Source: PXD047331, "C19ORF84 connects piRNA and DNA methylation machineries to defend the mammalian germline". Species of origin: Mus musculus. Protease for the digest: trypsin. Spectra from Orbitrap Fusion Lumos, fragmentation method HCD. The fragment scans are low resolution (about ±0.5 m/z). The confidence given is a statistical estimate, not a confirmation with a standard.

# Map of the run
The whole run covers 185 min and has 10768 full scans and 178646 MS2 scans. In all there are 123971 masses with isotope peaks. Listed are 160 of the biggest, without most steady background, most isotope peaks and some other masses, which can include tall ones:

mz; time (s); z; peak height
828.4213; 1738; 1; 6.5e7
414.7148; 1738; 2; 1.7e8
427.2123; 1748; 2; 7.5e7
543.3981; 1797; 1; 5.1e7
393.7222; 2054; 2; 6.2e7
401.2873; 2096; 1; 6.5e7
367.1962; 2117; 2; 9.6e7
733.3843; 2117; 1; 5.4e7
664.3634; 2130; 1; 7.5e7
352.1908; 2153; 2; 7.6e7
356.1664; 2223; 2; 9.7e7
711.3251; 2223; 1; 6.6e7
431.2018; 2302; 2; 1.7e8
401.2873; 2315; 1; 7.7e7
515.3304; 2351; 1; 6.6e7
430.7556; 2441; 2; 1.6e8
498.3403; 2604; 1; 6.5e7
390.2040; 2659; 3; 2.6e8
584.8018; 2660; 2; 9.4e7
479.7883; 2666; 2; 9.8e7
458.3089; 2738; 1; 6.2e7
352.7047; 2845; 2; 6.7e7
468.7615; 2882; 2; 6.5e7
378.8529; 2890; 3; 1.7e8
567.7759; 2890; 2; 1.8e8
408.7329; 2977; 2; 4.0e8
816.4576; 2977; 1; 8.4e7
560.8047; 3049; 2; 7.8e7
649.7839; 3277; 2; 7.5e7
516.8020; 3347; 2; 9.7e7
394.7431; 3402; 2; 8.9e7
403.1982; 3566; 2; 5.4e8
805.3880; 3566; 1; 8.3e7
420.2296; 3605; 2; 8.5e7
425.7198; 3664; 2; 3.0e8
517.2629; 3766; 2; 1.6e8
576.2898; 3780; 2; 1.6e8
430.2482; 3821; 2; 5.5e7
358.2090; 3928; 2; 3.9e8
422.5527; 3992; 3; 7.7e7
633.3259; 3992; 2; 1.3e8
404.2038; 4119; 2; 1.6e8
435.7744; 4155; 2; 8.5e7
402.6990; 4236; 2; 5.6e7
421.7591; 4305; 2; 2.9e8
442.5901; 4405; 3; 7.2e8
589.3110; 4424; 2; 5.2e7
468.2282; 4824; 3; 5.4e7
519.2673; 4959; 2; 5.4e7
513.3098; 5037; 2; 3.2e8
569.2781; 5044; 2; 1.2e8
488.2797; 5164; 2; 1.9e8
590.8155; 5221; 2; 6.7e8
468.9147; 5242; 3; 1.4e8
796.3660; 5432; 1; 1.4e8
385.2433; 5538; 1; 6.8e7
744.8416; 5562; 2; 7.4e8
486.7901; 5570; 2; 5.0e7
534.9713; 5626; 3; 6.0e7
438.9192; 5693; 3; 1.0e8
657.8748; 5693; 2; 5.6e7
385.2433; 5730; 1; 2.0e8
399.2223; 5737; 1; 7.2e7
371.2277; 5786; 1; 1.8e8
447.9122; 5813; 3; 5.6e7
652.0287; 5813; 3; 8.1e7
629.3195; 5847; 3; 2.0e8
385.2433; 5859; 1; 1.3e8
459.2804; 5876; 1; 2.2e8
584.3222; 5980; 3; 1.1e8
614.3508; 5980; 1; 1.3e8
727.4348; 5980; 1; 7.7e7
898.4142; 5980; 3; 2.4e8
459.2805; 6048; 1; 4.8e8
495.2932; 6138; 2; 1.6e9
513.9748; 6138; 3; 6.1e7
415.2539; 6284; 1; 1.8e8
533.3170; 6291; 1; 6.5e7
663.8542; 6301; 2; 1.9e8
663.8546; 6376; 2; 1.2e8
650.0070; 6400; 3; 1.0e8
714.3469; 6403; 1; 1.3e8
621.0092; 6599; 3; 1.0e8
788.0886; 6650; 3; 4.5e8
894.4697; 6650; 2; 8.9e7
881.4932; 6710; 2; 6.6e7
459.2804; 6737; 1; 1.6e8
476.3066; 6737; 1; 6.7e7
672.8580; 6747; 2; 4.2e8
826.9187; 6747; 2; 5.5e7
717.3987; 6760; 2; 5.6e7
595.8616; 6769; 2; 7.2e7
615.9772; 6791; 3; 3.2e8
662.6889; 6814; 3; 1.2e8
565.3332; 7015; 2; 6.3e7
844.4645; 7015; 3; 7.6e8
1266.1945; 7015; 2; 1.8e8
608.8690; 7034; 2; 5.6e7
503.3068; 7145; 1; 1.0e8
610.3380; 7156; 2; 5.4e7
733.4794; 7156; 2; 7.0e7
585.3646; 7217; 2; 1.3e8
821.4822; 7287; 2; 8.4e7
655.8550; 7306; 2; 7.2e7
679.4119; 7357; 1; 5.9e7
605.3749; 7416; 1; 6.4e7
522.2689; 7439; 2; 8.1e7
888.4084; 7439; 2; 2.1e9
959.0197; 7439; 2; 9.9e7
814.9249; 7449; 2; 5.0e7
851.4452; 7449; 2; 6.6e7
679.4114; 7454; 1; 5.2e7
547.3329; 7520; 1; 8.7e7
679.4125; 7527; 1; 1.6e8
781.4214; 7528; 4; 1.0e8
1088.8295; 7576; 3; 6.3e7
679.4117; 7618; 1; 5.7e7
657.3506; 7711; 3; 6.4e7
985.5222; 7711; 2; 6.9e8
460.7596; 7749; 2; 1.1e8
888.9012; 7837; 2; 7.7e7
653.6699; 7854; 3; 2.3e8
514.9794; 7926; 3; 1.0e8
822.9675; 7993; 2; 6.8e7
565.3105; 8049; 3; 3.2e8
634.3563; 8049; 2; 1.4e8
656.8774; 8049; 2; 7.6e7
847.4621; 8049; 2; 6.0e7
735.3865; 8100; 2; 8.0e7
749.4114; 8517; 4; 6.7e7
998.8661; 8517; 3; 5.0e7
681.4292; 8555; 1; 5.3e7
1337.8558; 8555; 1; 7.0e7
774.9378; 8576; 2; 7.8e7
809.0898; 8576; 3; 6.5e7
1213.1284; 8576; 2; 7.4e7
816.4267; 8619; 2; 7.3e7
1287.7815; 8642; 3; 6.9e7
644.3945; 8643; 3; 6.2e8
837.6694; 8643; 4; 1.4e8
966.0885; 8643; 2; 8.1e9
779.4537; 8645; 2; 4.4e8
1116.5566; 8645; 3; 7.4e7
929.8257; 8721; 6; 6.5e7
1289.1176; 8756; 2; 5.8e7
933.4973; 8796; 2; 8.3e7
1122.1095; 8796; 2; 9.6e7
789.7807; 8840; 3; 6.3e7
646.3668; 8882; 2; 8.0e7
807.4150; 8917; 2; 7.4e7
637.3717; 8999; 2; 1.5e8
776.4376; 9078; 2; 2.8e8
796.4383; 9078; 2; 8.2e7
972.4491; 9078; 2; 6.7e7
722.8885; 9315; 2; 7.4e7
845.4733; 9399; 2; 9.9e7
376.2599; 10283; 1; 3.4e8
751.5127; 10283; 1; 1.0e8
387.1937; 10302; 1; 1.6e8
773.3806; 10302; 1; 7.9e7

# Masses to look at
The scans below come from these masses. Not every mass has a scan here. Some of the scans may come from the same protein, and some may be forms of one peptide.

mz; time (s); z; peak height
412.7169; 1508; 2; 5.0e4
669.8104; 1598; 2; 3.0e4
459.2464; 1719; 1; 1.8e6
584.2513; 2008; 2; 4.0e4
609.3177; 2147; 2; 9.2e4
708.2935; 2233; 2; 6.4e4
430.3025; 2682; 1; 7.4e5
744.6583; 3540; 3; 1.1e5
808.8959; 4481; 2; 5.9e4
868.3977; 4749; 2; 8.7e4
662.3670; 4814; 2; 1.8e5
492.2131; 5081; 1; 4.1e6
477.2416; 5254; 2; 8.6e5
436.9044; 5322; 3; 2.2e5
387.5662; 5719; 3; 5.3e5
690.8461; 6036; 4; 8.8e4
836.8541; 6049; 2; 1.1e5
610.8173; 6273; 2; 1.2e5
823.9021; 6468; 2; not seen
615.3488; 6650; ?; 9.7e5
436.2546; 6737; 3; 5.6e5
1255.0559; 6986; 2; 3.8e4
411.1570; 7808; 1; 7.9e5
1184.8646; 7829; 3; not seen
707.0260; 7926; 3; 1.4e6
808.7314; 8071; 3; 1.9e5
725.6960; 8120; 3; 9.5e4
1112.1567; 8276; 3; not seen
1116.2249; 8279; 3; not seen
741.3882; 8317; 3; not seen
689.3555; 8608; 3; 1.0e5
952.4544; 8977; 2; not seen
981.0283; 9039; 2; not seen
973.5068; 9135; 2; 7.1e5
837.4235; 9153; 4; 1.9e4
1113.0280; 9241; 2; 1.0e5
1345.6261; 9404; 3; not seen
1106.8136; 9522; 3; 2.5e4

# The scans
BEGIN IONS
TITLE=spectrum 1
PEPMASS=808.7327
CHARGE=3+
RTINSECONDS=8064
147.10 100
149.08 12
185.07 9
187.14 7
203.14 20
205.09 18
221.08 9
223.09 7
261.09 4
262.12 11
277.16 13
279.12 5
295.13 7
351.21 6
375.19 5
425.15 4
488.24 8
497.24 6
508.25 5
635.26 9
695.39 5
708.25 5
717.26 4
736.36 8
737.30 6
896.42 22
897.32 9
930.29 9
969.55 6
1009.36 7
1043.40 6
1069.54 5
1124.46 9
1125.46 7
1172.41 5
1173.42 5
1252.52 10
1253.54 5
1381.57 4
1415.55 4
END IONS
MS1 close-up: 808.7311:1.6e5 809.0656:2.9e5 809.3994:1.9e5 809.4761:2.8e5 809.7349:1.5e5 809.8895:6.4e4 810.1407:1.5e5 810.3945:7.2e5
Fragment matches:
262.12	y2 +SR
375.19	y3 +I
488.24	y4 +L
635.26	y5 +F
736.36	y6 +T
896.42	y7 +C(+57.02)
1009.36	y8 +L
1124.46	y9 +D
1252.52	y10 +Q
1381.57	y11 +E
930.29	b9
1043.40	b10 +L
1172.41	b11 +E
1415.55	b13 +QD
708.25	b13++
497.24	b5-H2O
897.32	y7 iso1
1253.54	y10 iso1
Leading candidate: AKEVSDGENLEQDLC(+57.02)TFLISR [0.99]
Protein: Phosphatidylinositol 3-kinase catalytic subunit type 3 (Pik3c3, Q6PF93)

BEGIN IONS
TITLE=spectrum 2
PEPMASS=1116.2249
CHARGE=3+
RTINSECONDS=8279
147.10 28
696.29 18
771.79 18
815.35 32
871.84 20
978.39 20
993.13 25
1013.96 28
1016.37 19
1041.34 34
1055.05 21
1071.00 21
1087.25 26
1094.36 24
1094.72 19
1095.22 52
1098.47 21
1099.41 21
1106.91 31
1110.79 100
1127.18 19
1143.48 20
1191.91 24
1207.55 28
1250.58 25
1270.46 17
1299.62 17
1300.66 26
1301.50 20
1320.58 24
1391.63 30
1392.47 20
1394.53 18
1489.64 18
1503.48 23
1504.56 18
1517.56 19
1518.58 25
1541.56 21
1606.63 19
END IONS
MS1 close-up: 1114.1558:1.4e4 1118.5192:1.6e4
Fragment matches:
147.10	y1 +K
815.35	y7
1250.58	y11
1394.53	y13 +GS
1541.56	y14 +M(+15.99)
771.79	y14++
871.84	y16++ +SI
978.39	y18++ +LT
1270.46	y23++
1489.64	y29++
993.13	y29+++
1517.56	y30++ +G
1055.05	y31+++ +Q
1087.25	y32+++ +P
1391.63	b15
696.29	b15++
1320.58	y12-NH3
1392.47	b15 iso1
Leading candidate: SPQGPGGGGINVQEILTSIM(+15.99)GSPNSHPSEELLK [0.90]
Protein: Serine/threonine-protein phosphatase 1 regulatory subunit 10 (Ppp1r10, Q80W00)

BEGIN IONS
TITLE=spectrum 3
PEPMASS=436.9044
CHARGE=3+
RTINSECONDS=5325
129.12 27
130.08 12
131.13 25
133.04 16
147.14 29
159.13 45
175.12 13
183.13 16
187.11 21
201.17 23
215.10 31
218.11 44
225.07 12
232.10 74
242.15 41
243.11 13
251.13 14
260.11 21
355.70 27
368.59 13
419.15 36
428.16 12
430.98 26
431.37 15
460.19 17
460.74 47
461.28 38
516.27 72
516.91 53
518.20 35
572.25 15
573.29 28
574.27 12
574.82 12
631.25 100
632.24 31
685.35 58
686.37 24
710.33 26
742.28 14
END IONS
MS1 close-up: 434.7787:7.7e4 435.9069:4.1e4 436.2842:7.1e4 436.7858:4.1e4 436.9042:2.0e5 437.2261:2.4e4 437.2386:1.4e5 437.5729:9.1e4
Fragment matches:
147.14	y1 +K
218.11	y2 +A
460.19	y4 +LE
573.29	y5 +I
710.33	y6 +H
355.70	y6++
460.74	y8++ +PL
574.82	y10++ +VE
260.11	b2 +C(+57.02)V
368.59	b6++
129.12	y1-H2O
133.04	a1
232.10	a2
430.98	parent-H2O+++
574.27	y5 iso1
Leading candidate: C(+57.02)VEPLHILEAK [0.99]
Protein: Potassium channel tetramerisation domain containing 14 (Kctd14, A0A0U1RNG7)

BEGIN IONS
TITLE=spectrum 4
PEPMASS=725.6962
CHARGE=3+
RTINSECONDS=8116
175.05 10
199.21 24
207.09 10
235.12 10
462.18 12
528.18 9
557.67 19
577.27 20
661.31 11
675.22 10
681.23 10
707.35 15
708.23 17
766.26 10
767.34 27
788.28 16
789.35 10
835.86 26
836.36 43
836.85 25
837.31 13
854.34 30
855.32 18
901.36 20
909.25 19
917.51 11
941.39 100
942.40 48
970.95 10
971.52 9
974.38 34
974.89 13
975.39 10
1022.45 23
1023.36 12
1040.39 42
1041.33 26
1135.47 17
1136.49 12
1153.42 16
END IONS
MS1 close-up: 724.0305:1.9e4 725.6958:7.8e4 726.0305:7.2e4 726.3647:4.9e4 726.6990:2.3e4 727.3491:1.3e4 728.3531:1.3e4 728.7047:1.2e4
Fragment matches:
175.05	y1 +R
462.18	y4 +TSV
577.27	y5 +D
767.34	y6 +W(+3.99)
854.34	y7 +S
941.39	y8 +S
1040.39	y9 +V
1153.42	y10 +L
707.35	y12++ +FL
970.95	y17++
235.12	b2 +FS
909.25	b8
1022.45	b9 +L
1135.47	b10 +L
661.31	b12++ +VS
836.36	y7-H2O
207.09	a2
855.32	y7 iso1
942.40	y8 iso1
1023.36	b9 iso1
1041.33	y9 iso1
1136.49	b10 iso1
Leading candidate: FSPNTSQFLLVSSW(+3.99)DTSVR [0.90]
Protein: Mitotic checkpoint protein BUB3 (Bub3, Q9WVA3)

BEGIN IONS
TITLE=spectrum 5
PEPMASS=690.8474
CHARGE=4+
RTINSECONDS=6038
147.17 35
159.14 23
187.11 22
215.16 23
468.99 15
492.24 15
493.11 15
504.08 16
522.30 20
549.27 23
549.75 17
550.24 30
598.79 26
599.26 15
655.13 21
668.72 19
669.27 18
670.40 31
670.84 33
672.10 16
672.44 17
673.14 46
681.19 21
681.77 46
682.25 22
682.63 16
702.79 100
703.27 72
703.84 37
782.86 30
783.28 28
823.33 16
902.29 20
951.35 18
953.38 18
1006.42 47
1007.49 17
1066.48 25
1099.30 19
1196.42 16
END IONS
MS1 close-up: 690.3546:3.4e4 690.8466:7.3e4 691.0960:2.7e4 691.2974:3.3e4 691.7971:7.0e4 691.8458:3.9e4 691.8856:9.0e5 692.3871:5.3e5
Fragment matches:
147.17	y1 +K
1006.42	y10
504.08	y10++
702.79	y14++
468.99	y14+++
782.86	y15++ +C(+57.02)
522.30	y15+++
493.11	b4
549.27	b9++
1196.42	b10 +V
599.26	b10++
159.14	Imm-W
1007.49	y10 iso1
Leading candidate: QLHNTLWGM(+15.99)VC(+57.02)PAETPEGHAVGLVK [0.90]
Protein: DNA-directed RNA polymerase II subunit RPB2 (Polr2b, Q8CFI7)

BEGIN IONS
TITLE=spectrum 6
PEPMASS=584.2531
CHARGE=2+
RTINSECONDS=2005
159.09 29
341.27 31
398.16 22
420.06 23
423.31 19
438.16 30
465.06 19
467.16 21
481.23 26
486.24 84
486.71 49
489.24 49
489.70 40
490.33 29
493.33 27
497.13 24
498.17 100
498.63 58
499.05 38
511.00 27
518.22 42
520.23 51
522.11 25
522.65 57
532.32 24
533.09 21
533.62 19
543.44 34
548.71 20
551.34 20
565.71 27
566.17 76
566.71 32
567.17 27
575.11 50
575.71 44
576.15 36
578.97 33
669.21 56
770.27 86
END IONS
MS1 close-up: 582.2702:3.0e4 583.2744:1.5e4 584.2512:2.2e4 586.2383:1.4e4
Fragment matches:
669.21	y6
770.27	y7 +T
498.17	y9++ +PQ
398.16	b4
481.23	b5-H2O
575.11	parent-H2O++
Leading candidate: DGPQTSNSSM(+15.99)K [0.90]
Protein: Phospholipase C, beta 4 (Plcb4, A2AT93)

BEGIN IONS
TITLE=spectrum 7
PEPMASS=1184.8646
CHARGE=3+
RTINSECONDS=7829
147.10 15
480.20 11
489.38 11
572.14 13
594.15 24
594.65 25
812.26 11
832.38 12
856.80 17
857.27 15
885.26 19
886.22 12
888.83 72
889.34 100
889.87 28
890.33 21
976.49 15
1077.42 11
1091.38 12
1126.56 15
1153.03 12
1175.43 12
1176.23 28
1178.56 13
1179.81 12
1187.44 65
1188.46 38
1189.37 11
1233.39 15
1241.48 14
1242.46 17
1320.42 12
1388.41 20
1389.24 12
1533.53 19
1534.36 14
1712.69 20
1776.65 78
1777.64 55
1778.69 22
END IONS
Fragment matches:
147.10	y1 +K
832.38	y10
889.34	y11 +G
976.49	y12 +S
1187.44	y15 +PGG
594.15	y15++
1533.53	b13
1776.65	b15-NH3
1178.56	parent-H2O+++
1534.36	b13 iso1
1777.64	b15-NH3 iso1
Leading candidate: LIPLDEEC(+57.02)AM(+15.99)DETPYVETLEPGGSGGSPDGAGGSK picked at isotope +1 [0.55]
Protein: Serine/threonine-protein phosphatase 1 regulatory subunit 10 (Ppp1r10, Q80W00), if the peptide is right

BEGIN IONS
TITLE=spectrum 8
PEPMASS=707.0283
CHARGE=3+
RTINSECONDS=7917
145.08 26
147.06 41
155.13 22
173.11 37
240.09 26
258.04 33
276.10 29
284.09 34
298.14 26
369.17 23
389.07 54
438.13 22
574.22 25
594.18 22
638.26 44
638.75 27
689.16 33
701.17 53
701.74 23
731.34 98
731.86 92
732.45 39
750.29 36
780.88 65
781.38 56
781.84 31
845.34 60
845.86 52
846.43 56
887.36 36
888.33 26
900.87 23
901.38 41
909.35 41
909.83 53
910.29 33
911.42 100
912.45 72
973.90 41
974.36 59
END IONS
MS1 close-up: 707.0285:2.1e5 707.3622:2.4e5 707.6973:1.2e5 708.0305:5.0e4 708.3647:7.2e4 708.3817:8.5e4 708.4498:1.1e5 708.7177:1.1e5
Fragment matches:
147.06	y1 +K
438.13	y4 +YAG
594.18	y6 +GV
298.14	y6++
750.29	y8 +GV
887.36	y9 +H
574.22	y11++ +FL
638.26	y12++ +Q
731.34	y13++ +W
780.88	y14++ +V
845.34	y15++ +E
909.83	y16++ +Q
974.36	y17++ +E
173.11	b2 +AT
155.13	b2-H2O
284.09	b3-H2O
145.08	a2
900.87	y16-NH3++ or y16-H2O++
701.17	parent-H2O+++
888.33	y9 iso1
Leading candidate: ATEQEVWQFLHGVGVYAGK [0.99]
Protein: MAGE family member B1 (Mageb1, Q60761)

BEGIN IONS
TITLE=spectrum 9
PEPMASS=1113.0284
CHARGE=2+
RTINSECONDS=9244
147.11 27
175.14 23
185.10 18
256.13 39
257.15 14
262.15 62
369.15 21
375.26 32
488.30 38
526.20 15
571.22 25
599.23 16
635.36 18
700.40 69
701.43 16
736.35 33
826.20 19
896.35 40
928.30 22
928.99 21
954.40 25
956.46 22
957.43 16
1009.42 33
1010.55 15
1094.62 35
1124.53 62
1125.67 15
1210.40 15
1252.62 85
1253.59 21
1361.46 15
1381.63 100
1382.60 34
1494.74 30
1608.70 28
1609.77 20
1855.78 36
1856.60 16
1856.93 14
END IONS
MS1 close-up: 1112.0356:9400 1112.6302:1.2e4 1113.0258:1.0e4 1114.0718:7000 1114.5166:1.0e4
Compared with scan 1, the neutral mass is about 199.13 Da lighter. Shared peaks include that scan's y4, y5, y6, y7, y8, y9, y10 and y11.
Fragment matches:
175.14	y1 +R
262.15	y2 +S
375.26	y3 +I
488.30	y4 +L
635.36	y5 +F
736.35	y6 +T
896.35	y7 +C(+57.02)
1009.42	y8 +L
1124.53	y9 +D
1252.62	y10 +Q
1381.63	y11 +E
1494.74	y12 +L
1608.70	y13 +N
599.23	b6-H2O
826.20	b8-H2O
956.46	b9-NH3
957.43	b9-NH3 iso1
1010.55	y8 iso1
1125.67	y9 iso1
1253.59	y10 iso1
1382.60	y11 iso1
1609.77	y13 iso1
Leading candidate: EVSDGENLEQDLC(+57.02)TFLISR [0.99]
Protein: Phosphatidylinositol 3-kinase catalytic subunit type 3 (Pik3c3, Q6PF93)

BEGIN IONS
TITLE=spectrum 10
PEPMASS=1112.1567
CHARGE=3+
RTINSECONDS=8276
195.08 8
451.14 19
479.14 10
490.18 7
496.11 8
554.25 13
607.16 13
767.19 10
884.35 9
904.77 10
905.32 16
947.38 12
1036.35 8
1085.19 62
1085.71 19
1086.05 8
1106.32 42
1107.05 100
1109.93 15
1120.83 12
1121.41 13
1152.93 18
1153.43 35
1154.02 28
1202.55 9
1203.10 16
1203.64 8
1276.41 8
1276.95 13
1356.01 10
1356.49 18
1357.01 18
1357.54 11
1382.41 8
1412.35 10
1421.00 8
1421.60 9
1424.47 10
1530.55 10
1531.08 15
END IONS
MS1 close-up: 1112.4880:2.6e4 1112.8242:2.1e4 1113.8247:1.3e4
Fragment matches:
554.25	y4
884.35	y7 +SNE
1424.47	y12
905.32	y15++ +LRD
1036.35	y17++ +FD
1109.93	y18++ +F
1153.43	y19++ +S
1202.55	y20++ +V
1276.41	y21++ +F
1356.49	y22++ +C(+57.02)
1530.55	y25++ +GYQ
496.11	b4
479.14	b4-NH3
607.16	b5-NH3
767.19	b6-NH3
1106.32	parent-H2O+++
Leading candidate: QM(+15.99)GYQC(+57.02)FVSFFDLRDPSQIDSNEPYM(+15.99)K [0.90]
Protein: Eukaryotic translation initiation factor 3 subunit I (Eif3i, Q9QZD9)

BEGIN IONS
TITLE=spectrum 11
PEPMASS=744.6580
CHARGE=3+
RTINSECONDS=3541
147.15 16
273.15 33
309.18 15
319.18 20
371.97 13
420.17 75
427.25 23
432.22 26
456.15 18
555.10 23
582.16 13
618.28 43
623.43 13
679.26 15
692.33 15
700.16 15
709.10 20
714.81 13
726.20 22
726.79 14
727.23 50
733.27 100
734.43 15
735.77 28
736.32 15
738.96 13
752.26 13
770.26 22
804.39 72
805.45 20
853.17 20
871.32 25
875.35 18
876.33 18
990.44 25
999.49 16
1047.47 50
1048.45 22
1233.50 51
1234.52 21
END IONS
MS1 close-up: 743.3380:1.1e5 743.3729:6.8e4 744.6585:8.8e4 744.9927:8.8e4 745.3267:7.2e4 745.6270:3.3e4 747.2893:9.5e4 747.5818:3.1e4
Fragment matches:
319.18	y3 +GSR
432.22	y4 +I
618.28	y6 +GE
733.27	y7 +D
804.39	y8 +A
875.35	y9 +A
990.44	y10 +D
1047.47	y11 +G
1233.50	y13 +GE
456.15	b4
555.10	b5 +V
770.26	b7 +SQ
871.32	b8 +T
999.49	b9 +Q
679.26	b13++
714.81	b14++ +A
752.26	b7-H2O
738.96	parent-H2O+++
734.43	y7 iso1
805.45	y8 iso1
1048.45	y11 iso1
1234.52	y13 iso1
Leading candidate: SC(+57.02)HAVSQTQGEGDAADGEIGSR [0.99]
Protein: Phospholipase C, beta 4 (Plcb4, A2AT93)

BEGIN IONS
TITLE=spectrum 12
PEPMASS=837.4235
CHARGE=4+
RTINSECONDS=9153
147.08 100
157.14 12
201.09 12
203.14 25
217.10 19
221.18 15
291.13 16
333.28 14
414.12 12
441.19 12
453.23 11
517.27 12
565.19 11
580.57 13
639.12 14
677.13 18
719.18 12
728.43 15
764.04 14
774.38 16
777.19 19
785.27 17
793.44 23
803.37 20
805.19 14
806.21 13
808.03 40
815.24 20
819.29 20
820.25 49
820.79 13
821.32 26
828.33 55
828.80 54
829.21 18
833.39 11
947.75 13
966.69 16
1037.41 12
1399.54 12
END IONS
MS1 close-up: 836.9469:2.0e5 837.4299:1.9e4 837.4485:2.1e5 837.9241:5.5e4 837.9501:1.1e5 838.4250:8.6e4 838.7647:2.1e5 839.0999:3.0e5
Fragment matches:
147.08	y1 +K
815.24	y7
828.33	y15++
291.13	b7++
808.03	b10 +GGI
803.37	b17++
677.13	b9-H2O
157.14	b3++ or a2
Leading candidate: SPQGPGGGGINVQEILTSIM(+15.99)GSPNSHPSEELLK [0.45]
Protein: Serine/threonine-protein phosphatase 1 regulatory subunit 10 (Ppp1r10, Q80W00), if the peptide is right

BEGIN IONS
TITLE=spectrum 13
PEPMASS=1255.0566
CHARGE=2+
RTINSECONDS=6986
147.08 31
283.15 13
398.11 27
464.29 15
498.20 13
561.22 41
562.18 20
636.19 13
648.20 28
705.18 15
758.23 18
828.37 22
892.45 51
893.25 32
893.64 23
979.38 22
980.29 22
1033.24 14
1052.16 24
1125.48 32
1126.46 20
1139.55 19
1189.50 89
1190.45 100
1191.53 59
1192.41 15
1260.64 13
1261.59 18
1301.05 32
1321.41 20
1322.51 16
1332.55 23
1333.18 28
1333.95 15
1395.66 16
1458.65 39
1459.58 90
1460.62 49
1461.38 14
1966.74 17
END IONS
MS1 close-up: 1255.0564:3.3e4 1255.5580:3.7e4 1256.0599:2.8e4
Fragment matches:
147.08	y1 +K
464.29	y4 +PGY
561.22	y5 +P
648.20	y6 +S
892.45	y8 +PM(+15.99)
979.38	y9 +S
1189.50	y11 +PL
1260.64	y12 +A
1458.65	y14 +PT
398.11	b3 +YAY
1033.24	b9-H2O
562.18	y5 iso1
893.25	y8 iso1
Leading candidate: YAYFN(+0.98)GC(+57.02)SSPTAPLSPM(+15.99)SPPGYK [0.75]
Protein: Gap junction alpha-1 protein (Gja1, P23242), if the peptide is right

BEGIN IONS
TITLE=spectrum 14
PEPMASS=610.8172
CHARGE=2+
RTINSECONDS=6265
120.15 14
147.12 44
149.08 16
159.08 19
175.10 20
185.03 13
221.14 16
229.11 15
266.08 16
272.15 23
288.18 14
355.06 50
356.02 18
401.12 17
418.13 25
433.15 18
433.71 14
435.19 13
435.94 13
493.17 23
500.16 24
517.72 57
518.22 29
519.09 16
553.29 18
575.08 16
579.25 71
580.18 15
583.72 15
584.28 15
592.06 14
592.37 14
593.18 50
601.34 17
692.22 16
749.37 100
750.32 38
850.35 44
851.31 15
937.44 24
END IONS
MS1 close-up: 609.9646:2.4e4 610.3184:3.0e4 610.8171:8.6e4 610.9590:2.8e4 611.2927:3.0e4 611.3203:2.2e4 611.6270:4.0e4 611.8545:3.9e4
Fragment matches:
175.10	y1 +R
288.18	y2 +L
435.19	y3 +F
579.25	y5 +GS
692.22	y6 +L
749.37	y7 +G
850.35	y8 +T
937.44	y9 +S
517.72	y10++ +P
418.13	y3-NH3
266.08	b3-H2O
159.08	a2
120.15	Imm-F
580.18	y5 iso1
750.32	y7 iso1
851.31	y8 iso1
Leading candidate: EGPSTGLGSFLR [0.99]
Protein: DNA polymerase epsilon catalytic subunit A (Pole, Q9WVF7)

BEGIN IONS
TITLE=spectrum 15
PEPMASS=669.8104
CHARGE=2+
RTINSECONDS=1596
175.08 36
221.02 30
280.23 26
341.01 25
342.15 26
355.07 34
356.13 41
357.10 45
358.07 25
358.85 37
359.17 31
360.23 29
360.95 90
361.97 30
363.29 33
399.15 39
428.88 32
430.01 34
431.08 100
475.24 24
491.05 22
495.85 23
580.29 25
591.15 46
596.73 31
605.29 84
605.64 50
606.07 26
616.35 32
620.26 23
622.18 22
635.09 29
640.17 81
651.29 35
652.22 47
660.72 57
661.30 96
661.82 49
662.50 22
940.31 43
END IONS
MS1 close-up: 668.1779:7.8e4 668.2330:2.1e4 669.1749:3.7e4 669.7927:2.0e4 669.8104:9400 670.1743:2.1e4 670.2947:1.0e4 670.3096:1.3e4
Fragment matches:
363.29	y3 +SEK
491.05	y9++
358.85	b3 +SRD
430.01	b4 +A
341.01	b3-H2O
342.15	b3-NH3
660.72	parent-H2O++
Leading candidate: SRDASEDKSSEK [0.30]
Protein: Nuclear cap-binding protein subunit 3 (Ncbp3, Q8BZR9), if the peptide is right

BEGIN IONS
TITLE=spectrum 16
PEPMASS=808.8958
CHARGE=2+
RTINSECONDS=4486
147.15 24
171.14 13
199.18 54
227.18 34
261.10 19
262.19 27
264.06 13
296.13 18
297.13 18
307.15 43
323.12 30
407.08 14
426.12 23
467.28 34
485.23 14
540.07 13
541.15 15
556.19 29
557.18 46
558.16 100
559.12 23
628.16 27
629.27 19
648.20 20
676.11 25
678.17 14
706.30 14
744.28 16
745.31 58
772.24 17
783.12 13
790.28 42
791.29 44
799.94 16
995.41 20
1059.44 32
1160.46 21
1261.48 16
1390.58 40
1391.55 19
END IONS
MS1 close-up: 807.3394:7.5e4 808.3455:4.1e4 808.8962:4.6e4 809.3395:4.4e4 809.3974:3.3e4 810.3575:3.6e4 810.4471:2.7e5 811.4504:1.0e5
Fragment matches:
147.15	y1 +K
1059.44	y9
1160.46	y10 +T
1261.48	y11 +T
1390.58	y12 +E
227.18	b2 +LI
558.16	b5 +ETT
199.18	a2
799.94	parent-H2O++
559.12	b5 iso1
1391.55	y12 iso1
Leading candidate: LIETTSNM(+15.99)NSSYIK [0.90]
Protein: Transcriptional regulator ATRX (Atrx, Q61687)

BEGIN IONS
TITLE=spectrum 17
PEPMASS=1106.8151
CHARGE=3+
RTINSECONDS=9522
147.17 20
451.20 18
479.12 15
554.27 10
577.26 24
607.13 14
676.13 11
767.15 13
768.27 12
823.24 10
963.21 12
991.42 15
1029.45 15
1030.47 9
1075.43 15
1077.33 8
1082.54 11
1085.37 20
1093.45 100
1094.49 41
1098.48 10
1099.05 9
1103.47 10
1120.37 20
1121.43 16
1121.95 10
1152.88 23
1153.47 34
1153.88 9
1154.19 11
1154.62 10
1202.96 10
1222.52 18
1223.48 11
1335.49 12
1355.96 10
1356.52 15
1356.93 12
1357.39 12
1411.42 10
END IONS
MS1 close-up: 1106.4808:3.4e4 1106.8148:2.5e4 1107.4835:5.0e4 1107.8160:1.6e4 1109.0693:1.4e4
Fragment matches:
147.17	y1 +K
554.27	y4 +PYM(+15.99)
1153.47	y19++
1202.96	y20++ +V
1356.52	y22++ +C(+57.02)F
1222.52	y10-H2O
1223.48	y10-H2O iso1
Leading candidate: QMGYQC(+57.02)FVSFFDLRDPSQIDSNEPYM(+15.99)K [0.45]; else QM(+15.99)GYQC(+57.02)FVSFFDLRDPSQIDSNEPYMK [0.15]
The doubt is over which residue is modified.
Protein: Eukaryotic translation initiation factor 3 subunit I (Eif3i, Q9QZD9), if the peptide is right

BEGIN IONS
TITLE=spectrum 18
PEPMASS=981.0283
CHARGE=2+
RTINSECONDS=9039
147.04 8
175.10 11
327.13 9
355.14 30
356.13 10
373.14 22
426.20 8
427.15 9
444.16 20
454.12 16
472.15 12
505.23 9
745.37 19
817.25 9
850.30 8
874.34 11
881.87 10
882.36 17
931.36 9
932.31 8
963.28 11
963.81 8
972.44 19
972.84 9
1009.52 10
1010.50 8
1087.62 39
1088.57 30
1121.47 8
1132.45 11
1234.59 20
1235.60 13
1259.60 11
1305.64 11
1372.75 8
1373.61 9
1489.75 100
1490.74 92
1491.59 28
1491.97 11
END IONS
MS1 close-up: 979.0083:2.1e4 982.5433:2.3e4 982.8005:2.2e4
Fragment matches:
175.10	y1 +R
1087.62	y9
1234.59	y10 +F
1305.64	y11 +A
1489.75	y13 +PS
931.36	y17++
373.14	b4
472.15	b5 +V
874.34	b9
355.14	b4-H2O
454.12	b5-H2O
444.16	a5
745.37	y6-H2O or y13++
1088.57	y9 iso1
1235.60	y10 iso1
1490.74	y13 iso1
Leading candidate: VN(+0.98)GTVPSAFPNLYQLALR [0.85]
Protein: MAGE family member B1 (Mageb1, Q60761)

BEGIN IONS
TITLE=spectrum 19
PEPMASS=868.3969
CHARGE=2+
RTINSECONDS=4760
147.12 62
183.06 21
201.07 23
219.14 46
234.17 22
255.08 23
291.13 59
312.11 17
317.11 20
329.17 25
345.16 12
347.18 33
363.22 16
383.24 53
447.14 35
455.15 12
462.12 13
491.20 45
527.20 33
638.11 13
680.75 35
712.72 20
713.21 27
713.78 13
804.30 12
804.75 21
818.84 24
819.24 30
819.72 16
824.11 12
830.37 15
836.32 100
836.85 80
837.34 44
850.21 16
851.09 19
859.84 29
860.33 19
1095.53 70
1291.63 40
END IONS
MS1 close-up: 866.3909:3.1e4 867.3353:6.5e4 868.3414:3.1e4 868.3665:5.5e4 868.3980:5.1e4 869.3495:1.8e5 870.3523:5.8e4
Fragment matches:
147.12	y1 +K
234.17	y2 +S
363.22	y3 +E
462.12	y4 +V
527.20	y9++
713.21	y12++ +PQM(+15.99)
819.24	y14++ +PD
312.11	b3 +VPD
345.16	y3-H2O
860.33	parent-NH3++
Leading candidate: VPDPQM(+15.99)SM(+15.99)ENLVESK [0.99]
Protein: Phosphatidylinositol 3-kinase catalytic subunit type 3 (Pik3c3, Q6PF93)

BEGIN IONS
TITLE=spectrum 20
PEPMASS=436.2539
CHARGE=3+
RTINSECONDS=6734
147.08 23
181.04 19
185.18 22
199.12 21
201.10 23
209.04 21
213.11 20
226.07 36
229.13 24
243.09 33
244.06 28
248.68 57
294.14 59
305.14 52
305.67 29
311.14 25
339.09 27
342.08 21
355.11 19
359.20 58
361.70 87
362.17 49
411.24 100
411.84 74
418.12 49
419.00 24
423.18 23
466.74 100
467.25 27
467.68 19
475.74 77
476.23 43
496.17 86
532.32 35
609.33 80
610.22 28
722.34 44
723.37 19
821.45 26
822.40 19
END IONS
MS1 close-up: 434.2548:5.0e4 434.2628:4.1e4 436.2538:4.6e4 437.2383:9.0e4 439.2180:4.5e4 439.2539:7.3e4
Fragment matches:
359.20	y3 +LAR
496.17	y4 +H
248.68	y4++
609.33	y5 +L
305.14	y5++
722.34	y6 +L
361.70	y6++
821.45	y7 +V
411.24	y7++
475.74	y8++ +E
532.32	y9++ +L
229.13	y2-NH3
342.08	y3-NH3
226.07	b2-H2O
339.09	b3-H2O
467.25	y8-NH3++ or y8-H2O++
610.22	y5 iso1
723.37	y6 iso1
Leading candidate: ENLEVLLHLAR [0.99]
Protein: Potassium channel tetramerisation domain containing 14 (Kctd14, A0A0U1RNG7)

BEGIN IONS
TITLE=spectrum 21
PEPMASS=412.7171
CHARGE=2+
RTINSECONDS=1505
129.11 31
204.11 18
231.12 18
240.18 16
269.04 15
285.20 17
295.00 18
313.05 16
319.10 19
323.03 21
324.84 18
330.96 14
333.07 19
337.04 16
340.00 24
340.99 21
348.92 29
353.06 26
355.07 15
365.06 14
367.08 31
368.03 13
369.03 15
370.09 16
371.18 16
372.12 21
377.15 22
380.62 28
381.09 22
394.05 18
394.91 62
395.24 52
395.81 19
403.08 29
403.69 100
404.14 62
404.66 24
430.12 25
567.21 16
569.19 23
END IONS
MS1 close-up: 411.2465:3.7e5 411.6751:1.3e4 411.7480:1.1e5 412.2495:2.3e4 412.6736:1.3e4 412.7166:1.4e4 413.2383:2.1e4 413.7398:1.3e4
Fragment matches:
204.11	y2 +GK
333.07	y3 +E
430.12	y4 +P
567.21	y5 +H
394.91	b3 +EKH
129.11	y1-H2O
240.18	b2-H2O
377.15	b3-H2O
367.08	a3
403.69	parent-H2O++
Leading candidate: EKHPEGK [0.75]
Protein: ATP-citrate synthase (Acly, Q91V92), if the peptide is right

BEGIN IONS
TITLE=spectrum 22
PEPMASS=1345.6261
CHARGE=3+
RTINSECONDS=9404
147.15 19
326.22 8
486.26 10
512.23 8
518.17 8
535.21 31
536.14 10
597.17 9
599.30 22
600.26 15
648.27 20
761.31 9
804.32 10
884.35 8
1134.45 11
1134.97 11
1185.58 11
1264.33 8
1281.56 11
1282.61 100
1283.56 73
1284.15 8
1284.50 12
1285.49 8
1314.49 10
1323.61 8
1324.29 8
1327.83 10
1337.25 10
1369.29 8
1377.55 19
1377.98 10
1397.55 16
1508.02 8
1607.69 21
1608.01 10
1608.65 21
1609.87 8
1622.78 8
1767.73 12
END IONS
Fragment matches:
147.15	y1 +K
535.21	y5
648.27	y6 +I
761.31	y7 +I
1185.58	y11
1282.61	y12 +P
1397.55	y13 +D
1607.69	y15 +PL
804.32	y15++
1767.73	y16 +C(+57.02)
884.35	y16++
512.23	b4
1622.78	b14
1134.97	b19++
518.17	y5-NH3
597.17	a5
1377.55	b12-NH3 or b23++
536.14	y5 iso1
1283.56	y12 iso1
Leading candidate: STYC(+57.02)LLNGLTDRDLC(+57.02)ELNEC(+57.02)PLDPGGYFIIN(+0.98)GSEK [0.75]
Protein: DNA-directed RNA polymerase II subunit RPB2 (Polr2b, Q8CFI7), if the peptide is right

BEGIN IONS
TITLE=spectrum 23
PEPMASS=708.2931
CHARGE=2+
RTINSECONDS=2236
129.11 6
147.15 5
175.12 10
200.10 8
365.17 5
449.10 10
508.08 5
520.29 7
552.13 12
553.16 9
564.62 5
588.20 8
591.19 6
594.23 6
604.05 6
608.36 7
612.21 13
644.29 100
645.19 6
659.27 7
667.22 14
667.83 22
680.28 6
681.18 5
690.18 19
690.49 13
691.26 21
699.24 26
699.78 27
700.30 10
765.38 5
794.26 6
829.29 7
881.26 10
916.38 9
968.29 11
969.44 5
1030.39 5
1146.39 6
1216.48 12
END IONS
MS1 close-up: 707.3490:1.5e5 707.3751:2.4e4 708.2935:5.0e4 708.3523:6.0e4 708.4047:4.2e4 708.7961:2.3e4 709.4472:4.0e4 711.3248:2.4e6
Fragment matches:
147.15	y1 +K
365.17	y3 +AM(+15.99)
700.30	y6 +M(+15.99)TS
829.29	y7 +E
916.38	y8 +S
1030.39	y9 +N
1216.48	y11 +AD
644.29	y12++ +A
200.10	b2 +QA
129.11	y1-H2O
Leading candidate: QAADNSEM(+15.99)TSAM(+15.99)K [0.99]
Protein: Transcriptional regulator ATRX (Atrx, Q61687)

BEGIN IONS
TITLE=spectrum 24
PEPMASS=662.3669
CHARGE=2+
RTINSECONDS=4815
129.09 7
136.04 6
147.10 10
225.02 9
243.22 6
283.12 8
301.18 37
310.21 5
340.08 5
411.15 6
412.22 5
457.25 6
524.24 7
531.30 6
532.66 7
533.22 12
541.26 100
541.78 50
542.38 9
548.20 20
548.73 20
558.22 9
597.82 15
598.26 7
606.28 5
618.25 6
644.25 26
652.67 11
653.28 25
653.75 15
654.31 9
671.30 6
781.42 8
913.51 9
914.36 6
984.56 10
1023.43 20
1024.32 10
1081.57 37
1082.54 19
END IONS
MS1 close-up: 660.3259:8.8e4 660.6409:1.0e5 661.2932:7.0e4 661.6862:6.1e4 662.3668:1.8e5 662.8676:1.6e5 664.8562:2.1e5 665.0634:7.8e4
Fragment matches:
147.10	y1 +K
301.18	y3 +PG
558.22	y5 +KE
671.30	y6 +I
913.51	y8 +NQ
457.25	y8++
984.56	y9 +A
1081.57	y10 +P
541.78	y10++
597.82	y11++ +L
243.22	b2 +(+42.01)-SL
340.08	b3 +P
411.15	b4 +A
653.28	b6 +NQ
1023.43	b9 +IKE
129.09	y1-H2O
283.12	y3-H2O
781.42	y7-H2O
225.02	b2-H2O
914.36	y8 iso1
1024.32	b9 iso1
1082.54	y10 iso1
Leading candidate: (+42.01)-SLPANQIKEPGK [0.99]
Protein: Potassium channel tetramerisation domain containing 14 (Kctd14, A0A0U1RNG7)

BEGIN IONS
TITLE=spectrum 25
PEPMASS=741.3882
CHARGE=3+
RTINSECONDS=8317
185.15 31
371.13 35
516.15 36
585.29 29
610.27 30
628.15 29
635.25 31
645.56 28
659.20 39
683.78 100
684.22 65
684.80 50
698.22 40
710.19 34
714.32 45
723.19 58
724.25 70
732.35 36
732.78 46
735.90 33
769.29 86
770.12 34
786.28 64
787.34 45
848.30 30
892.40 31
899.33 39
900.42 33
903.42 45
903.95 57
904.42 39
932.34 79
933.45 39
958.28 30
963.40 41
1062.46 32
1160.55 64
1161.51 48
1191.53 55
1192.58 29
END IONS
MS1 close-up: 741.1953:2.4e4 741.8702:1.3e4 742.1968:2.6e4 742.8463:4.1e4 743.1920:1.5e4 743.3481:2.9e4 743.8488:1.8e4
Fragment matches:
371.13	y3 +HSK
786.28	y7
899.33	y8 +I
1062.46	y9 +Y
1191.53	y10 +E
585.29	b5
698.22	b6 +L
932.34	b8 +AY
516.15	b9++ +V
1160.55	b10 +E
645.56	y11++ or y17-H2O+++
769.29	b7 or b13++
933.45	b8 iso1
1161.51	b10 iso1
1192.58	y10 iso1
Leading candidate: RIEDALAYVEYITNSIHSK [0.99]
Protein: DNA polymerase epsilon catalytic subunit A (Pole, Q9WVF7)

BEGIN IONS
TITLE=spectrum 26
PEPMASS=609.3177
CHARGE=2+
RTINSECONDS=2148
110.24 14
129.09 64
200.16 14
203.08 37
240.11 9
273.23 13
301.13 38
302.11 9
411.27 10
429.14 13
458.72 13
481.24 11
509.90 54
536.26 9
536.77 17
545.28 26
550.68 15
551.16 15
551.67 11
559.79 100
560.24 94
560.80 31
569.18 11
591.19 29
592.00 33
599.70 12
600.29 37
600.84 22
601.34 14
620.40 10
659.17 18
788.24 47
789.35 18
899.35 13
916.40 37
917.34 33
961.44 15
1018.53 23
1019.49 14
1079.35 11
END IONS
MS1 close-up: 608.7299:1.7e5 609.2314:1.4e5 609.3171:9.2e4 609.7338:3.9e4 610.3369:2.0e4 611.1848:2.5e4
Fragment matches:
961.44	y8
545.28	y9++ +Q
481.24	b4
129.09	y1-H2O
240.11	b2-NH3
536.26	b9++ or y9-H2O++
600.29	parent-H2O++
110.24	Imm-H
Leading candidate: KQHSYIEQGK [0.75]
Protein: Transcriptional repressor CTCF (Ctcf, Q61164), if the peptide is right

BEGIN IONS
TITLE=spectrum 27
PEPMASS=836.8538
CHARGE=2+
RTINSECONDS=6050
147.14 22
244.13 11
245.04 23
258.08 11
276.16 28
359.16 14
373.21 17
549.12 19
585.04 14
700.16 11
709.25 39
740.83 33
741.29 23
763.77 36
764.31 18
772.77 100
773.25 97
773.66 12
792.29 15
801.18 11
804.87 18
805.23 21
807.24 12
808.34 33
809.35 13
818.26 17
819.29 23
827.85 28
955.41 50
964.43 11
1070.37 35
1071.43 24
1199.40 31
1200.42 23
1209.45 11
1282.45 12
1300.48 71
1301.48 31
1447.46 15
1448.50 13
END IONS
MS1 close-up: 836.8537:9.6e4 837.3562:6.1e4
Fragment matches:
147.14	y1 +K
276.16	y2 +E
549.12	y4 +C(+57.02)L
709.25	y5 +C(+57.02)
808.34	y6 +V
955.41	y7 +F
1070.37	y8 +D
1199.40	y9 +E
1300.48	y10 +T
1447.46	y11 +M(+15.99)
772.77	y12++ +P
801.18	y13++ +G
373.21	b4
964.43	b9
258.08	y2-H2O
1282.45	y10-H2O
792.29	y13-H2O++
700.16	b7-H2O
827.85	parent-H2O++
809.35	y6 iso1
1071.43	y8 iso1
1200.42	y9 iso1
1301.48	y10 iso1
1448.50	y11 iso1
Leading candidate: AGPM(+15.99)TEDFVC(+57.02)C(+57.02)LEK [0.99]
Protein: Potassium channel tetramerisation domain containing 14 (Kctd14, A0A0U1RNG7)

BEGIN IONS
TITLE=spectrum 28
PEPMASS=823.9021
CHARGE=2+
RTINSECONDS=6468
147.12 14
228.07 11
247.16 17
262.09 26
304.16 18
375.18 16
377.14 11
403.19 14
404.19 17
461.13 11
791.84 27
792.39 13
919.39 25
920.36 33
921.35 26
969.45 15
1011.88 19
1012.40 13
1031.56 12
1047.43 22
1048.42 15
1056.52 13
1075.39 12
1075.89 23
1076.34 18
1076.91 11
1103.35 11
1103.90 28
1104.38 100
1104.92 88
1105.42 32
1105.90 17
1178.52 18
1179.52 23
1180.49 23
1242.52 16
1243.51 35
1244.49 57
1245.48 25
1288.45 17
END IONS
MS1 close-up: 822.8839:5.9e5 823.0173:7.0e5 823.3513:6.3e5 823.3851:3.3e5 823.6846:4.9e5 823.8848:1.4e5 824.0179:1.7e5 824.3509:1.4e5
Fragment matches:
147.12	y1 +K
404.19	y3 +EQ
1244.49	y11
247.16	b2 +MD
403.19	b3 +R
1031.56	b9
1243.51	b11 +VL
969.45	y8-NH3
1056.52	y9-NH3
375.18	a3
1245.48	y11 iso1
Leading candidate: MDRGNSLPC(+57.02)VLEQK [0.85]
Protein: Dematin (Dmtn, Q9WV69)

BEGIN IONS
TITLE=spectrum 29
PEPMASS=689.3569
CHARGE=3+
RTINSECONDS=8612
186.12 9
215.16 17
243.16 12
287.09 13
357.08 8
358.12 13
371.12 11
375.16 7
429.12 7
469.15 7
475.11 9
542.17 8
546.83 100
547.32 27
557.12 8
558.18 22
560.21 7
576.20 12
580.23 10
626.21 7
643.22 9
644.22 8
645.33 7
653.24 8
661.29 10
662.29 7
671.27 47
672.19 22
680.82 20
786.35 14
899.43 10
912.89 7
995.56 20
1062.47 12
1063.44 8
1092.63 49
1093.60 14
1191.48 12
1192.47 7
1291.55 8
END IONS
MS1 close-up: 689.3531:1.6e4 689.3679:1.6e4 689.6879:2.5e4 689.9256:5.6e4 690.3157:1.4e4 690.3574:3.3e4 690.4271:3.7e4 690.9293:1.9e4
Against scan 25, the neutral mass is about 156.09 Da lighter. The peaks in common include scan 25's y3, y7, y8, y9 and y10. Moved by the same mass: that scan's b5 to 429.12 (b4 here), b6 to 542.17 (b5 here).
Fragment matches:
371.12	y3 +HSK
186.12	y3++
786.35	y7
899.43	y8 +I
1062.47	y9 +Y
1191.48	y10 +E
546.83	y14+++
912.89	y16++ +DA
243.16	b2 +IE
358.12	b3 +D
429.12	b4 +A
542.17	b5 +L
215.16	a2 or b4++
1063.44	y9 iso1
1192.47	y10 iso1
Leading candidate: IEDALAYVEYITNSIHSK [0.90]
Protein: DNA polymerase epsilon catalytic subunit A (Pole, Q9WVF7)

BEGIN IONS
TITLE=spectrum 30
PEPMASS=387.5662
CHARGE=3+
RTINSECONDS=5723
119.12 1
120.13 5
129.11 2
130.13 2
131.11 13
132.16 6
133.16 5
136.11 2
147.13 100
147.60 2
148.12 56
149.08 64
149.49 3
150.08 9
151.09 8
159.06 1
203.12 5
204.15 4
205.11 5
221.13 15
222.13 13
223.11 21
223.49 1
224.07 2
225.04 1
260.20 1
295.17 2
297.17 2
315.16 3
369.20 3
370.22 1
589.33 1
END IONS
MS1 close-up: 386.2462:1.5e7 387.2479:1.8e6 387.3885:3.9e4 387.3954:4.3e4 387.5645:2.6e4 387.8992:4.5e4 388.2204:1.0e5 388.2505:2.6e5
Fragment matches:
147.13	y1 +K
Leading candidate: FYQIHLLVK [0.35]
Protein: Potassium channel tetramerisation domain containing 14 (Kctd14, A0A0U1RNG7), if the peptide is right

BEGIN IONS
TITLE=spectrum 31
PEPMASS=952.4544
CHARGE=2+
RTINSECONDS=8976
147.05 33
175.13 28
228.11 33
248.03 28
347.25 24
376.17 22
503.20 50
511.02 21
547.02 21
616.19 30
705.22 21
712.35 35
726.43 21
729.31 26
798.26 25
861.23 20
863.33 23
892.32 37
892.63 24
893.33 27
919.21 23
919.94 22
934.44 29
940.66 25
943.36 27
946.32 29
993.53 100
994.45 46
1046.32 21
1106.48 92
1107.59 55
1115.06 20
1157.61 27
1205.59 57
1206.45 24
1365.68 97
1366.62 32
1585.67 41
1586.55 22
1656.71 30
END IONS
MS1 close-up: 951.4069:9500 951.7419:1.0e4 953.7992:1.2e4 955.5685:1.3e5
Fragment matches:
175.13	y1 +R
347.25	y3 +GD
503.20	y5 +GV
616.19	y6 +L
729.31	y7 +I
892.32	y8 +Y
993.53	y9 +T
1106.48	y10 +I
1205.59	y11 +V
1365.68	y12 +C(+57.02)
1585.67	y14 +GY
1656.71	y15 +A
248.03	b2 +SC(+57.02)
376.17	b4 +AG
798.26	b7 +YC(+57.02)V
712.35	y7-NH3
511.02	a5
943.36	parent-H2O++
994.45	y9 iso1
1107.59	y10 iso1
1206.45	y11 iso1
1366.62	y12 iso1
1586.55	y14 iso1
Leading candidate: SC(+57.02)AGYC(+57.02)VITYILGVGDR [0.99]
Protein: Phosphatidylinositol 3-kinase catalytic subunit type 3 (Pik3c3, Q6PF93)

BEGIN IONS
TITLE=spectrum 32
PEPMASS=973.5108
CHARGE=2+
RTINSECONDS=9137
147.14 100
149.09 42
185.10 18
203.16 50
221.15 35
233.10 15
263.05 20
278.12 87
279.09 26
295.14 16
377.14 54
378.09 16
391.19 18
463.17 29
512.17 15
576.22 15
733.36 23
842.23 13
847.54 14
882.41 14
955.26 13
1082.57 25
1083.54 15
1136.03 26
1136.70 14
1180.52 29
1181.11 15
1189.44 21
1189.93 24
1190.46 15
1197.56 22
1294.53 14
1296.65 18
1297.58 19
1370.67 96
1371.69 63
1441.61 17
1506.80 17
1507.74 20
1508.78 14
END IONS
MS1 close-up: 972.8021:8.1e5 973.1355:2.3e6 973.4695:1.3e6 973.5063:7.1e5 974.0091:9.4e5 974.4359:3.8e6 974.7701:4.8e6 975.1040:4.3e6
Fragment matches:
733.36	y6
1370.67	y11
463.17	b4
576.22	b5 +L
1082.57	b9-H2O
1371.69	y11 iso1
Leading candidate: SIM(+15.99)DLPWQIIQISETR [0.60]
Protein: DNA polymerase epsilon catalytic subunit A (Pole, Q9WVF7), if the peptide is right

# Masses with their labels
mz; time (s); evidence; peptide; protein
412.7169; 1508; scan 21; EKHPEGK (uncertain); Acly, if the peptide is right
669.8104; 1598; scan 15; SRDASEDKSSEK (only a guess); Ncbp3, if the peptide is right
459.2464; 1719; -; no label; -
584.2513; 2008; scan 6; DGPQTSNSSM(+15.99)K; Plcb4
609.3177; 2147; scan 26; KQHSYIEQGK (uncertain); Ctcf, if the peptide is right
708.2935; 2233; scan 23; QAADNSEM(+15.99)TSAM(+15.99)K; Atrx
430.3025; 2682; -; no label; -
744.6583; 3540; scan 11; SC(+57.02)HAVSQTQGEGDAADGEIGSR; Plcb4
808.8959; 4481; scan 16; LIETTSNM(+15.99)NSSYIK; Atrx
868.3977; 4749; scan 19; VPDPQM(+15.99)SM(+15.99)ENLVESK; Pik3c3
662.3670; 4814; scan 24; (+42.01)-SLPANQIKEPGK; Kctd14
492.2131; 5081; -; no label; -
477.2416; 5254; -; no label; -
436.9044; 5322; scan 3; C(+57.02)VEPLHILEAK; Kctd14
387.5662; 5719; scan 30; FYQIHLLVK (only a guess); Kctd14, if the peptide is right
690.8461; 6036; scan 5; QLHNTLWGM(+15.99)VC(+57.02)PAETPEGHAVGLVK; Polr2b
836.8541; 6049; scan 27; AGPM(+15.99)TEDFVC(+57.02)C(+57.02)LEK; Kctd14
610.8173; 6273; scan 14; EGPSTGLGSFLR; Pole
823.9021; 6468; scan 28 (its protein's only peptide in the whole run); MDRGNSLPC(+57.02)VLEQK; Dmtn (rests on one peptide)
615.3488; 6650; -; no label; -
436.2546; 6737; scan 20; ENLEVLLHLAR; Kctd14
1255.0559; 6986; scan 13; YAYFN(+0.98)GC(+57.02)SSPTAPLSPM(+15.99)SPPGYK (uncertain); Gja1, if the peptide is right
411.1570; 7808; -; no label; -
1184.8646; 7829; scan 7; LIPLDEEC(+57.02)AM(+15.99)DETPYVETLEPGGSGGSPDGAGGSK picked at isotope +1 (uncertain); Ppp1r10, if the peptide is right
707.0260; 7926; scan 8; ATEQEVWQFLHGVGVYAGK; Mageb1
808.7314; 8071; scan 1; AKEVSDGENLEQDLC(+57.02)TFLISR; Pik3c3
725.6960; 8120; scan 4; FSPNTSQFLLVSSW(+3.99)DTSVR; Bub3
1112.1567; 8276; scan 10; QM(+15.99)GYQC(+57.02)FVSFFDLRDPSQIDSNEPYM(+15.99)K; Eif3i
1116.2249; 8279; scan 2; SPQGPGGGGINVQEILTSIM(+15.99)GSPNSHPSEELLK; Ppp1r10
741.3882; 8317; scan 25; RIEDALAYVEYITNSIHSK; Pole
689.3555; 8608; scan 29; IEDALAYVEYITNSIHSK; Pole
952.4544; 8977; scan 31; SC(+57.02)AGYC(+57.02)VITYILGVGDR; Pik3c3
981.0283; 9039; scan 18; VN(+0.98)GTVPSAFPNLYQLALR; Mageb1
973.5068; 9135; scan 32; SIM(+15.99)DLPWQIIQISETR (uncertain); Pole, if the peptide is right
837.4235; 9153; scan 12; SPQGPGGGGINVQEILTSIM(+15.99)GSPNSHPSEELLK (only a guess); Ppp1r10, if the peptide is right
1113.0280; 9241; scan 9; EVSDGENLEQDLC(+57.02)TFLISR; Pik3c3
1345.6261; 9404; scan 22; STYC(+57.02)LLNGLTDRDLC(+57.02)ELNEC(+57.02)PLDPGGYFIIN(+0.98)GSEK (uncertain); Polr2b, if the peptide is right
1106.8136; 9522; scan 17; QMGYQC(+57.02)FVSFFDLRDPSQIDSNEPYM(+15.99)K (only a guess); Eif3i, if the peptide is right

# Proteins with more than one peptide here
- Scans 1, 9, 19 and 31: 4 peptides of Phosphatidylinositol 3-kinase catalytic subunit type 3 (Pik3c3, Q6PF93). These scans cover residues 255-269, 462-482 and 728-744 of its 887 residues.
- Scans 3, 20, 24 and 27: 4 peptides of Potassium channel tetramerisation domain containing 14 (Kctd14, A0A0U1RNG7). These scans cover residues 23-34, 185-195, 220-230 and 242-255 of its 287 residues. Scan 30 may belong here too.
- Scans 6 and 11: 2 peptides of Phospholipase C, beta 4 (Plcb4, A2AT93). These scans cover residues 218-250 of its 255 residues.
- Scans 8 and 18: 2 peptides of MAGE family member B1 (Mageb1, Q60761). These scans cover residues 259-277 and 335-352 of its 380 residues.
- Scans 14, 25 and 29: 3 peptides of DNA polymerase epsilon catalytic subunit A (Pole, Q9WVF7). These scans cover residues 1308-1319 and 1878-1896 of its 2283 residues. Scan 32 may belong here too.
- Scans 16 and 23: 2 peptides of Transcriptional regulator ATRX (Atrx, Q61687). These scans cover residues 360-373 and 377-389 of its 2476 residues.